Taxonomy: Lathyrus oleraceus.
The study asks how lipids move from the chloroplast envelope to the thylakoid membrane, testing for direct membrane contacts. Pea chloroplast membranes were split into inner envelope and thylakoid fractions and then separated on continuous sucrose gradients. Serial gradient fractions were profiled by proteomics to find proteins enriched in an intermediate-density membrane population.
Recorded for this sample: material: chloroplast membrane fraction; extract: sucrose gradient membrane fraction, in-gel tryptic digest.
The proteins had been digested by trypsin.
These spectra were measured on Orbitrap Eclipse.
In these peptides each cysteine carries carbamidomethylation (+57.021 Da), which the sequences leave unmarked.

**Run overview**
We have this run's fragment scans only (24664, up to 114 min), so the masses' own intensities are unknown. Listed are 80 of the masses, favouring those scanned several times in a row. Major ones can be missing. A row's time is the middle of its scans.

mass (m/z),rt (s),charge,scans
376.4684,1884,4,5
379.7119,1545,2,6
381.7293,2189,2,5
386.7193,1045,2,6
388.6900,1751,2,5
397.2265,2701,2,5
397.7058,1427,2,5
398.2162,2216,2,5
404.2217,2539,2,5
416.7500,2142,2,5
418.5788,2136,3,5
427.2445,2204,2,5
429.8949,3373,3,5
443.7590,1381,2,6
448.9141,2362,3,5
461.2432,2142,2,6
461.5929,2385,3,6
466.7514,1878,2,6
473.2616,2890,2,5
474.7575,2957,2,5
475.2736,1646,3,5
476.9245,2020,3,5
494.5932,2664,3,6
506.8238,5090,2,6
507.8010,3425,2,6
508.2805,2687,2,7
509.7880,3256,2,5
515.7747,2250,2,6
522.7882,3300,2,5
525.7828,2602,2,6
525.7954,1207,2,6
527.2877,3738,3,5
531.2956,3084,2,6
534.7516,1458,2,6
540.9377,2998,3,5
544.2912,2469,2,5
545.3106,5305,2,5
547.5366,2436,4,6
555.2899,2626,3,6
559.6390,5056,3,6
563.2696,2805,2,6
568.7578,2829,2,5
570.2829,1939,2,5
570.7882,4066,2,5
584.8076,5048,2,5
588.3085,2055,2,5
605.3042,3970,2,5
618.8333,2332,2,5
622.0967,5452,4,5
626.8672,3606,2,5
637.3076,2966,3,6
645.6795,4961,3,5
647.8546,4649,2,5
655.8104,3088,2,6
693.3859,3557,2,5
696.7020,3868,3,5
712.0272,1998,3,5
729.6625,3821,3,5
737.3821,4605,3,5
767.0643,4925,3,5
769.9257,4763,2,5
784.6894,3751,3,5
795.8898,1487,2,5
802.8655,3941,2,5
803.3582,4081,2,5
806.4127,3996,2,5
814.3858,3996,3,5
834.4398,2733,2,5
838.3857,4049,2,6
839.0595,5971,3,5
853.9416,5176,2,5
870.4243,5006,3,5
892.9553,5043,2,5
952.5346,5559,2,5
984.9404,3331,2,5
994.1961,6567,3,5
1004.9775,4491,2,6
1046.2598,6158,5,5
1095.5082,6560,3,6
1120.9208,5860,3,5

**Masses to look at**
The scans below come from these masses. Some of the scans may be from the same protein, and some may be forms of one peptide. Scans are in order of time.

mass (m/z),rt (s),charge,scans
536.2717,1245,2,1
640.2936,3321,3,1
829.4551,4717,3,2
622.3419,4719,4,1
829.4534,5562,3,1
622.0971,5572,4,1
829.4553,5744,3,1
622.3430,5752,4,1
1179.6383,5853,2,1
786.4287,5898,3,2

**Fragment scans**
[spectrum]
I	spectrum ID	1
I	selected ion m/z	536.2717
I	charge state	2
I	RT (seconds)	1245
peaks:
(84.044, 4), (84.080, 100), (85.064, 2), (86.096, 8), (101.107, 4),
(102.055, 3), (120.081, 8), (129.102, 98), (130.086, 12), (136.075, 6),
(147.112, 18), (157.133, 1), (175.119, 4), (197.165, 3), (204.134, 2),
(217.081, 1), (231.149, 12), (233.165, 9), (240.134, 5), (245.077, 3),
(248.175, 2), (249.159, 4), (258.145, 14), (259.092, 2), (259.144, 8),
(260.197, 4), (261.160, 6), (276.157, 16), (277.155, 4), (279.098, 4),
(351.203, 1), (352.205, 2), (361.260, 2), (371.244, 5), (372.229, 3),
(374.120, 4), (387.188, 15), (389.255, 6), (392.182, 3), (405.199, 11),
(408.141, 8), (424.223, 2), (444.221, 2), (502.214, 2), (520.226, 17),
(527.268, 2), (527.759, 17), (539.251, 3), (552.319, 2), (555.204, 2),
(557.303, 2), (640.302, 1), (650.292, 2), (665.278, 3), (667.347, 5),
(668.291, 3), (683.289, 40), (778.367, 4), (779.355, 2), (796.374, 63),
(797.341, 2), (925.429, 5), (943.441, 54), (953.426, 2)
Fragment matches:
147.112	y1 +K
276.157	y2 +E
405.199	y3 +E
520.226	y4 +D
683.289	y5 +Y
943.441	y7 +FI
389.255	b3 +KFI
552.319	b4 +Y
667.347	b5 +D
925.429	b7 +EE
129.102	y1-18
130.086	y1-17
258.145	y2-18
387.188	y3-18
502.214	y4-18
665.278	y5-18
259.144	b2-17
371.244	b3-18
372.229	b3-17
779.355	b6-17
101.107	a1
248.175	a2
361.260	a3
527.268	p-18(2+)
527.759	p-17(2+)
217.081	internal-DE-28
233.165	internal-FI-28
245.077	internal-DE
249.159	internal-IY-28
259.092	internal-EE
261.160	internal-FI
277.155	internal-IY
279.098	internal-YD
374.120	internal-DEE
392.182	internal-IYD
408.141	internal-YDE
424.223	internal-FIY
539.251	internal-FIYD
84.044	imm. E-18
84.080	imm. K-17
86.096	imm. L/I
102.055	imm. E
120.081	imm. F
136.075	imm. Y
Candidate: KFIYDEEK (confidence 99%)

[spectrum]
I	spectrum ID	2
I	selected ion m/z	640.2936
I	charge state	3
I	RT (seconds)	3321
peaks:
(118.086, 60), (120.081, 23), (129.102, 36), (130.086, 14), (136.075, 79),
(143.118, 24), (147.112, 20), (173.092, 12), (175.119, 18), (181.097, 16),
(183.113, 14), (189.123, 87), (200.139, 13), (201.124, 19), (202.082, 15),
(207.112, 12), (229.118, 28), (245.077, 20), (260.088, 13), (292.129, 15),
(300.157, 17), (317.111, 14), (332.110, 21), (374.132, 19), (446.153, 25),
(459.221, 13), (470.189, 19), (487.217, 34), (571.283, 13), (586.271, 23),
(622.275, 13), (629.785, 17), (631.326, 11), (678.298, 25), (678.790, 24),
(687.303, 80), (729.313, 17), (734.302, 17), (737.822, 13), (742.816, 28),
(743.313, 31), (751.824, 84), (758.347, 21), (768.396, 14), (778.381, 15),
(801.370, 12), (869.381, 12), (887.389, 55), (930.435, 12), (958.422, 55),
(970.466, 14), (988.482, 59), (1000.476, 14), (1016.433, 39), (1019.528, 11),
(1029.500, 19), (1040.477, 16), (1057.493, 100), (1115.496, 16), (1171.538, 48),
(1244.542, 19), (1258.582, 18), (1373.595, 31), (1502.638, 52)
Fragment matches:
118.086	y1 +V
189.123	y2 +A
260.088	b3 +SGD
374.132	b4 +N
487.217	b5 +L
758.347	b7 +N(+0.98)R
887.389	b8 +E
958.422	b9 +A
1057.493	b10 +V
1171.538	b11 +N
586.271	b11(2+)
629.785	b12(2+) +S
1373.595	b13 +D
687.303	b13(2+)
1502.638	b14 +E
751.824	b14(2+)
300.157	y3-18
470.189	b5-17
869.381	b8-18
1040.477	b10-17
678.298	b13-18(2+)
678.790	b13-17(2+)
742.816	b14-18(2+)
743.313	b14-17(2+)
459.221	a5
930.435	a9
1029.500	a10
201.124	internal-LN(+0.98)-28
202.082	internal-NS
229.118	internal-LN(+0.98)
245.077	internal-DE
317.111	internal-NSD
332.110	internal-SDE
446.153	internal-NSDE
Candidate: SGDNLN(+0.98)REAVNSDEVEAV (confidence 98%)

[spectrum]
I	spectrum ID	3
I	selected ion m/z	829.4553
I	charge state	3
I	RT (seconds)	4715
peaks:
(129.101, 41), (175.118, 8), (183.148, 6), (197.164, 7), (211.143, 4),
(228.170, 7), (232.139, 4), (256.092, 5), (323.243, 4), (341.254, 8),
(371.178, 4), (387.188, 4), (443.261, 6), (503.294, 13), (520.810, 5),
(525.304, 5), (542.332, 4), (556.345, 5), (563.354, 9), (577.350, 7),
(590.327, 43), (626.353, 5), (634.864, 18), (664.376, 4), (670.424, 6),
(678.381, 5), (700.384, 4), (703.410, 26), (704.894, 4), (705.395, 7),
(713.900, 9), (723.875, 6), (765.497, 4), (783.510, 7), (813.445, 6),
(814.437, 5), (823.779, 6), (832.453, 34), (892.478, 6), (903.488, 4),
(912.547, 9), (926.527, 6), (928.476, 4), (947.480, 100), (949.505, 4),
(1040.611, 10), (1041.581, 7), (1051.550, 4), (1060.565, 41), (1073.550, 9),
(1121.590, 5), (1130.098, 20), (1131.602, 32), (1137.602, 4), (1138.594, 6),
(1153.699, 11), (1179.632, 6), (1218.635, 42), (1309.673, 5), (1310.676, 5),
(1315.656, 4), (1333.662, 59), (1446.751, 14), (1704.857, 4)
Fragment matches:
175.118	y1 +R
503.294	y4 +SQL
590.327	y5 +S
703.410	y6 +I
832.453	y7 +E
947.480	y8 +D
1060.565	y9 +I
1131.602	y10 +A
1218.635	y11 +S
1333.662	y12 +N(+0.98)
1446.751	y13 +L
723.875	y13(2+)
1073.550	y19(2+)
1130.098	y20(2+) +L
1179.632	y21(2+) +V
228.170	b2 +KV
341.254	b3 +L
542.332	b5 +SN
670.424	b6 +K
783.510	b7 +I
912.547	b8 +E
1040.611	b9 +Q
520.810	b9(2+)
1153.699	b10 +L
577.350	b10(2+)
634.864	b11(2+) +N(+0.98)
678.381	b12(2+) +S
713.900	b13(2+) +A
892.478	b16(2+) +IDE
814.437	y7-18
1315.656	y12-18
1121.590	y20-17(2+)
211.143	b2-17
323.243	b3-18
525.304	b5-17
765.497	b7-18
626.353	b11-17(2+)
704.894	b13-18(2+)
823.779	p-17(3+)
387.188	internal-LN(+0.98)SA
443.261	internal-LSNK
Candidate: KVLSNKIEQLN(+0.98)SAIDEISSQLR (confidence 99%)

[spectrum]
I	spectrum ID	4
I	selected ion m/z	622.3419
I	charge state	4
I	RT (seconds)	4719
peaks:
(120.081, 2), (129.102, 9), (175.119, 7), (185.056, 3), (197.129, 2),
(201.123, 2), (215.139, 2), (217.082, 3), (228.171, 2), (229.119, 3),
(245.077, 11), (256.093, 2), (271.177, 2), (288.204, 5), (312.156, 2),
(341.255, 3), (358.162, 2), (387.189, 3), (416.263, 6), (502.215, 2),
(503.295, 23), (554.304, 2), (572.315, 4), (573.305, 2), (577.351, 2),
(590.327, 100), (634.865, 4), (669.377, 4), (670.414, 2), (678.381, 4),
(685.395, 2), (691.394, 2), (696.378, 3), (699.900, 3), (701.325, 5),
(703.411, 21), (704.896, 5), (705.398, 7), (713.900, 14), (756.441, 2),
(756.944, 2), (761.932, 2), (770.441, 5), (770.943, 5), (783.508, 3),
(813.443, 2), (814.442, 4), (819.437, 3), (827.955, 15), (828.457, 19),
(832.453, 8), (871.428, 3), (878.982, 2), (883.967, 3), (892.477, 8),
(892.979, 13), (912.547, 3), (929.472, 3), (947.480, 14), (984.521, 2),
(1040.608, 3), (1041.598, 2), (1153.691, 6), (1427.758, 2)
Same neutral mass as scan 3, at another charge and at about the same time. The peaks in common include scan 3's b13(2+), b16(2+), y1, y4, y5, y6, y7 and y8.
Fragment matches:
175.119	y1 +R
288.204	y2 +L
416.263	y3 +Q
503.295	y4 +S
590.327	y5 +S
703.411	y6 +I
832.453	y7 +E
947.480	y8 +D
228.171	b2 +KV
341.255	b3 +L
783.508	b7
912.547	b8 +E
1040.608	b9 +Q
1153.691	b10 +L
577.351	b10(2+)
634.865	b11(2+) +N(+0.98)
678.381	b12(2+) +S
713.900	b13(2+) +A
770.441	b14(2+) +I
827.955	b15(2+) +D
892.477	b16(2+) +E
271.177	y2-17
572.315	y5-18
573.305	y5-17
685.395	y6-18
814.442	y7-18
929.472	y8-18
669.377	b12-18(2+)
704.896	b13-18(2+)
761.932	b14-17(2+)
819.437	b15-17(2+)
883.967	b16-17(2+)
201.123	internal-LS
217.082	internal-DE-28
229.119	internal-LN(+0.98)
245.077	internal-DE
358.162	internal-IDE
387.189	internal-LN(+0.98)SA
705.398	b13-18(2+) M+1
770.943	b14(2+) M+1
828.457	b15(2+) M+1
892.979	b16(2+) M+1
Candidate: KVLSNKIEQLN(+0.98)SAIDEISSQLR (confidence 98%)

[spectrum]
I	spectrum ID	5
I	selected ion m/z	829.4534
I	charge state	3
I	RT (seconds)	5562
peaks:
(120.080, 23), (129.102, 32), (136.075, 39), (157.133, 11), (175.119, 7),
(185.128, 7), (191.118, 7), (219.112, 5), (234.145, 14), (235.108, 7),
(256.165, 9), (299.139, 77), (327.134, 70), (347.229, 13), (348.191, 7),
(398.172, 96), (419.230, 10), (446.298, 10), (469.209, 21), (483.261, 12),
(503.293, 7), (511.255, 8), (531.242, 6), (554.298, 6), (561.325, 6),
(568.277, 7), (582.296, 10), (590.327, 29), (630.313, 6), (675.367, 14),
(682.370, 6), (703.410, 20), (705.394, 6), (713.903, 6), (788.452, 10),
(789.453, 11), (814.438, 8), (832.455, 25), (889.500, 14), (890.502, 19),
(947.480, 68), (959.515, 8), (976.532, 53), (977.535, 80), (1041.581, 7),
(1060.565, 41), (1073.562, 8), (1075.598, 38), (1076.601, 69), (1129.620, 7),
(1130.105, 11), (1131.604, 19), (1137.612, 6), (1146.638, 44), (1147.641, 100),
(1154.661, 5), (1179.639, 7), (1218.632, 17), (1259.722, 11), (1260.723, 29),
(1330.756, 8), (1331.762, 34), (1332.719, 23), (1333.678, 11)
Fragment matches:
175.119	y1 +R
503.293	y4 +SQL
590.327	y5 +S
703.410	y6 +I
832.455	y7 +E
947.480	y8 +D
1060.565	y9 +I
1131.604	y10 +A
1218.632	y11 +S
1073.562	y19(2+)
1130.105	y20(2+) +L
1179.639	y21(2+) +V
1041.581	b9
713.903	b13(2+)
814.438	y7-18
705.394	b13-17(2+)
Candidate: KVLSN(+0.98)KIEQLNSAIDEISSQLR (confidence 45%) / KVLSNKIEQ(+0.98)LNSAIDEISSQLR (confidence 30%) / KVLSNKIEQLN(+0.98)SAIDEISSQLR (confidence 20%)

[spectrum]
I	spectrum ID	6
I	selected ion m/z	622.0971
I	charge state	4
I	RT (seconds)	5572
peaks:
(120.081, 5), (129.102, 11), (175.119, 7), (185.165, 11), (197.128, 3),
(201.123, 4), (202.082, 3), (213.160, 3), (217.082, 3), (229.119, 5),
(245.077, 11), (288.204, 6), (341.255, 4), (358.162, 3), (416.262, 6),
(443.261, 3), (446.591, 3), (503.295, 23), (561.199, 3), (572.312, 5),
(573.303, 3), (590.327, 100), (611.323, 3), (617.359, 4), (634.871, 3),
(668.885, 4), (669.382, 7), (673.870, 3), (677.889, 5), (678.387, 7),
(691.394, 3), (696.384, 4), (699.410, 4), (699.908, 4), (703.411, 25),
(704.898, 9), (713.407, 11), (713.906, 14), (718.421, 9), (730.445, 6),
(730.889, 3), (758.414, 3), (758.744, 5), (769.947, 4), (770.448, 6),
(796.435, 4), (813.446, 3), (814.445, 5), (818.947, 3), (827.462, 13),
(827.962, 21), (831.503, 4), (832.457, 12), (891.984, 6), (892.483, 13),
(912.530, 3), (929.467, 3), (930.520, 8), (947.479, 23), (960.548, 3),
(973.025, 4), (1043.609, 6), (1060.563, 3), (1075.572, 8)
Relative to scan 4, this peptide measures about 0.98 Da lighter. Shared peaks include that scan's y1, y2, y3, y4, y5, y6, y7 and y8. Shifted by that mass, divided by the ion's charge: scan 4's b12(2+) to 677.889, b13(2+) to 713.407, b14(2+) to 769.947, b15(2+) to 827.462, b16(2+) to 891.984.
Fragment matches:
175.119	y1 +R
288.204	y2 +L
416.262	y3 +Q
503.295	y4 +S
590.327	y5 +S
703.411	y6 +I
832.457	y7 +E
947.479	y8 +D
1060.563	y9 +I
341.255	b3 +KVL
677.889	b12(2+)
713.407	b13(2+) +A
769.947	b14(2+) +I
827.462	b15(2+) +D
891.984	b16(2+) +E
572.312	y5-18
573.303	y5-17
814.445	y7-18
929.467	y8-18
668.885	b12-18(2+)
669.382	b12-17(2+)
704.898	b13-17(2+)
818.947	b15-17(2+)
185.165	internal-VL-28
201.123	internal-LS
202.082	internal-SN
213.160	internal-VL
217.082	internal-DE-28
229.119	internal-ID
245.077	internal-DE
358.162	internal-IDE
443.261	internal-LSNK
678.387	b12(2+) M+1
713.906	b13(2+) M+1
770.448	b14(2+) M+1
827.962	b15(2+) M+1
892.483	b16(2+) M+1
Candidate: KVLSNKIEQLNSAIDEISSQLR (confidence 99%)

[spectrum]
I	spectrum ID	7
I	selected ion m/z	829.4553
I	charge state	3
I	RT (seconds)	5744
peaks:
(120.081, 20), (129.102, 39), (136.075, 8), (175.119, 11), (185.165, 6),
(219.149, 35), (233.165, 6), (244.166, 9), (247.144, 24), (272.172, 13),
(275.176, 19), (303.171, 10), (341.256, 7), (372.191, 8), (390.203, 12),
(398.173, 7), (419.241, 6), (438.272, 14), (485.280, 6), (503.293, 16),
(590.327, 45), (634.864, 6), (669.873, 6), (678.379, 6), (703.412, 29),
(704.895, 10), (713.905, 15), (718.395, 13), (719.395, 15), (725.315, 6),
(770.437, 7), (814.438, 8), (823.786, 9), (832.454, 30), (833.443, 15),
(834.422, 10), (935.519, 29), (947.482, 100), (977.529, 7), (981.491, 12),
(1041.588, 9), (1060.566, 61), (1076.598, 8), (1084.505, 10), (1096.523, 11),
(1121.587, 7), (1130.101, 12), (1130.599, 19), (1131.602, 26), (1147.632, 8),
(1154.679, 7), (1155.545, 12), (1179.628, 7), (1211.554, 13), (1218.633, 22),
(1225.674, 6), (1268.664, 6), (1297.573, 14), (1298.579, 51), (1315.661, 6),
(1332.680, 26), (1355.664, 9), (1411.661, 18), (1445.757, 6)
The same precursor as scan 3, but 17 min later. A modification may sit on another residue here, which would move the fragments between the two sites. Shared peaks include that scan's y6, y7, y8, y9, y10, y11, y20(2+) and y21(2+).
Fragment matches:
175.119	y1 +R
503.293	y4 +SQL
590.327	y5 +S
703.412	y6 +I
832.454	y7 +E
947.482	y8 +D
1060.566	y9 +I
1131.602	y10 +A
1218.633	y11 +S
1332.680	y12 +N
1445.757	y13 +L
1130.101	y20(2+)
1179.628	y21(2+) +V
341.256	b3 +KVL
1041.588	b9
1154.679	b10 +L
634.864	b11(2+) +N
678.379	b12(2+) +S
713.905	b13(2+) +A
770.437	b14(2+) +I
485.280	y4-18
814.438	y7-18
1315.661	y12-17
1121.587	y20-17(2+)
669.873	b12-17(2+)
704.895	b13-18(2+)
1147.632	b21-18(2+)
823.786	p-17(3+)
1130.599	y20(2+) M+1
Candidate: KVLSN(+0.98)KIEQLNSAIDEISSQLR (confidence 65%) / KVLSNKIEQ(+0.98)LNSAIDEISSQLR (confidence 30%)

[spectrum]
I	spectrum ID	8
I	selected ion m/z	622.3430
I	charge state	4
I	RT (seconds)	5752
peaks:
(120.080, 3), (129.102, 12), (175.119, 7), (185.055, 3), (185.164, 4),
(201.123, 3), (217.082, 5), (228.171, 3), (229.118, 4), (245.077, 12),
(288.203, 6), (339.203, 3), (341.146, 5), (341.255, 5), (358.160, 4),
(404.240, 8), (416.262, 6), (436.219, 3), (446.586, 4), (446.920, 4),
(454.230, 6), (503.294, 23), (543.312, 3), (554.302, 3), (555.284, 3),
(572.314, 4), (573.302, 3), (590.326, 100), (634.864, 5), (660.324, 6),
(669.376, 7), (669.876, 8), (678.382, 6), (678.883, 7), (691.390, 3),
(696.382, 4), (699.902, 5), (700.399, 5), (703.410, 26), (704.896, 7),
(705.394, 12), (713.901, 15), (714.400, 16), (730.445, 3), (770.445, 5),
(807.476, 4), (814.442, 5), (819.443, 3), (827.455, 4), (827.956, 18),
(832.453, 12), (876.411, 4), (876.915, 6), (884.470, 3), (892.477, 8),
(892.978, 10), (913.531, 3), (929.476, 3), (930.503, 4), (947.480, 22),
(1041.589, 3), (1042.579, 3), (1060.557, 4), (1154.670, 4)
Same neutral mass as scan 3, at another charge, but 17 min later. A modification may sit on another residue here, which would move the fragments between the two sites. Recurring here: scan 3's b16(2+), y1, y4, y5, y6, y7, y8 and y9.
Fragment matches:
175.119	y1 +R
288.203	y2 +L
416.262	y3 +Q
503.294	y4 +S
590.326	y5 +S
703.410	y6 +I
832.453	y7 +E
947.480	y8 +D
1060.557	y9 +I
228.171	b2 +KV
341.255	b3 +L
543.312	b5 +SN(+0.98)
913.531	b8 +KIE
1041.589	b9 +Q
1154.670	b10 +L
634.864	b11(2+) +N
678.382	b12(2+) +S
713.901	b13(2+) +A
770.445	b14(2+) +I
827.956	b15(2+) +D
892.477	b16(2+) +E
572.314	y5-18
573.302	y5-17
814.442	y7-18
929.476	y8-18
669.376	b12-18(2+)
704.896	b13-18(2+)
819.443	b15-17(2+)
201.123	internal-LS
217.082	internal-DE-28
229.118	internal-ID
245.077	internal-DE
358.160	internal-IDE
669.876	b12-18(2+) M+1
678.883	b12(2+) M+1
705.394	b13-18(2+) M+1
714.400	b13(2+) M+1
892.978	b16(2+) M+1
Candidate: KVLSN(+0.98)KIEQLNSAIDEISSQLR (confidence 95%)

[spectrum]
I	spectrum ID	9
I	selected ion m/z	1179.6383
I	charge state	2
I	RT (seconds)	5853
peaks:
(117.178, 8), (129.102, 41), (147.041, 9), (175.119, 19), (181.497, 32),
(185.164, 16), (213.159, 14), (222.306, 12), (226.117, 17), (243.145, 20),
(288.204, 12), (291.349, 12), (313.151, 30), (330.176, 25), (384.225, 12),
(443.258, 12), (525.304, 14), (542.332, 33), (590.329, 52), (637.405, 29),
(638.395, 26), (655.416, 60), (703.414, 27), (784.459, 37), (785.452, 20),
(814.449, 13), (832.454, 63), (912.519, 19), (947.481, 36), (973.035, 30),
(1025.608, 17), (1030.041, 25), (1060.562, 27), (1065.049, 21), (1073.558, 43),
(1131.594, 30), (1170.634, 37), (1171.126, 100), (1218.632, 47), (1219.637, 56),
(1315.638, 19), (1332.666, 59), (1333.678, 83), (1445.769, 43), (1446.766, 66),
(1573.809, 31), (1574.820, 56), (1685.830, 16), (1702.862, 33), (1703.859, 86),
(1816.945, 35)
Fragment matches:
175.119	y1 +R
288.204	y2 +L
590.329	y5 +SSQ
703.414	y6 +I
832.454	y7 +E
947.481	y8 +D
1060.562	y9 +I
1131.594	y10 +A
1218.632	y11 +S
1332.666	y12 +N
1445.769	y13 +L
1573.809	y14 +Q
1702.862	y15 +E
213.159	b2 +VL
542.332	b5 +SNK
655.416	b6 +I
784.459	b7 +E
912.519	b8 +Q
1025.608	b9 +L
814.449	y7-18
1315.638	y12-17
1685.830	y15-17
525.304	b5-17
637.405	b6-18
638.395	b6-17
185.164	a2
1170.634	p-17(2+)
243.145	internal-NK
330.176	internal-SNK
1171.126	p-17(2+) M+1
1219.637	y11 M+1
1333.678	y12 M+1
1446.766	y13 M+1
1574.820	y14 M+1
1703.859	y15 M+1
Candidate: VLSNKIEQLNSAIDEISSQLR isolated at M+1 (confidence 60%) / VLSNKIEQLN(+0.98)SAIDEISSQLR (confidence 35%)

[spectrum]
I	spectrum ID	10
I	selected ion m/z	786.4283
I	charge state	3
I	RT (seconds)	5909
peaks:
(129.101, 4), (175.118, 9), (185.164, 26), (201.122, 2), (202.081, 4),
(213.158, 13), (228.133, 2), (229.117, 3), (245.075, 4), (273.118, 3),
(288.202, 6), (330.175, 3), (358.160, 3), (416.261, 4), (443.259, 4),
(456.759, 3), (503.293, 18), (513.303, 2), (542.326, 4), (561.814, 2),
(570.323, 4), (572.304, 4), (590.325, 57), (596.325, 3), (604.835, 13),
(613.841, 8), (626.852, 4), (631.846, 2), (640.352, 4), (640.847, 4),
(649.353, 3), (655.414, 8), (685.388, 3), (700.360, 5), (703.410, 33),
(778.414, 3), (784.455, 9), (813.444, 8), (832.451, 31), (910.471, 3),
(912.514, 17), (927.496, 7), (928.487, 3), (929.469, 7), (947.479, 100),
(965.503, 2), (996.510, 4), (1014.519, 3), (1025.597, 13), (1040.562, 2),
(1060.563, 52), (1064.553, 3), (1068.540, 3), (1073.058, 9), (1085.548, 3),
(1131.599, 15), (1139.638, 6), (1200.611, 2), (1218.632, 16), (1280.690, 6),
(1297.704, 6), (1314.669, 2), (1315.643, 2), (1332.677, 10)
Against scan 6, the neutral mass is about 128.10 Da lighter. The peaks in common include that scan's y2, y3, y4, y5, y6, y7, y8 and y9. Moved by the same mass, divided by the ion's charge: that scan's b3 to 213.158 (b2 here), b12(2+) to 613.841 (b11(2+) here), b13(2+) to 649.353 (b12(2+) here).
Fragment matches:
175.118	y1 +R
288.202	y2 +L
416.261	y3 +Q
503.293	y4 +S
590.325	y5 +S
703.410	y6 +I
832.451	y7 +E
947.479	y8 +D
1060.563	y9 +I
1131.599	y10 +A
1218.632	y11 +S
1332.677	y12 +N
1073.058	y19(2+)
213.158	b2 +VL
542.326	b5 +SNK
655.414	b6 +I
784.455	b7 +E
912.514	b8 +Q
456.759	b8(2+)
1025.597	b9 +L
513.303	b9(2+)
1139.638	b10 +N
570.323	b10(2+)
613.841	b11(2+) +S
1297.704	b12 +A
649.353	b12(2+)
929.469	y8-18
1200.611	y11-18
1314.669	y12-18
1315.643	y12-17
1064.553	y19-17(2+)
561.814	b10-17(2+)
604.835	b11-18(2+)
1280.690	b12-17
640.352	b12-18(2+)
640.847	b12-17(2+)
185.164	a2
201.122	internal-LS
202.081	internal-SN
228.133	internal-LN
229.117	internal-ID
245.075	internal-DE
273.118	internal-NSA
330.175	internal-SNK
358.160	internal-IDE
443.259	internal-LSNK
Candidate: VLSNKIEQLNSAIDEISSQLR (confidence 99%)

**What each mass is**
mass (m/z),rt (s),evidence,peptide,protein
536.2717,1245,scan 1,KFIYDEEK,glyceraldehyde-3-phosphate dehydrogenase (NADP(+)) (phosphorylating) (A0A9D4WKT7)
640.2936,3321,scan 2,SGDNLN(+0.98)REAVNSDEVEAV,a variant or close relative of glyceraldehyde-3-phosphate dehydrogenase (NADP(+)) (phosphorylating) (A0A9D4WKT7)
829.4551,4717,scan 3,KVLSNKIEQLN(+0.98)SAIDEISSQLR,glyceraldehyde-3-phosphate dehydrogenase (NADP(+)) (phosphorylating) (A0A9D4WKT7)
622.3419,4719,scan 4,KVLSNKIEQLN(+0.98)SAIDEISSQLR,glyceraldehyde-3-phosphate dehydrogenase (NADP(+)) (phosphorylating) (A0A9D4WKT7)
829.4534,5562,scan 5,KVLSN(+0.98)KIEQLNSAIDEISSQLR (site uncertain),glyceraldehyde-3-phosphate dehydrogenase (NADP(+)) (phosphorylating) (A0A9D4WKT7)
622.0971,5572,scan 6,KVLSNKIEQLNSAIDEISSQLR,glyceraldehyde-3-phosphate dehydrogenase (NADP(+)) (phosphorylating) (A0A9D4WKT7)
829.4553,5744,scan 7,KVLSN(+0.98)KIEQLNSAIDEISSQLR (site uncertain),glyceraldehyde-3-phosphate dehydrogenase (NADP(+)) (phosphorylating) (A0A9D4WKT7)
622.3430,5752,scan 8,KVLSN(+0.98)KIEQLNSAIDEISSQLR,glyceraldehyde-3-phosphate dehydrogenase (NADP(+)) (phosphorylating) (A0A9D4WKT7)
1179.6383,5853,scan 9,VLSNKIEQLNSAIDEISSQLR isolated at M+1 (uncertain),glyceraldehyde-3-phosphate dehydrogenase (NADP(+)) (phosphorylating) (A0A9D4WKT7)
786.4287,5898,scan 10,VLSNKIEQLNSAIDEISSQLR,glyceraldehyde-3-phosphate dehydrogenase (NADP(+)) (phosphorylating) (A0A9D4WKT7)

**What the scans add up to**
- Scans 1, 2, 3, 4, 5, 6, 7, 8, 9 and 10: 4 peptides of glyceraldehyde-3-phosphate dehydrogenase (NADP(+)) (phosphorylating) (KIW84_050286, A0A9D4WKT7) or of its close relatives.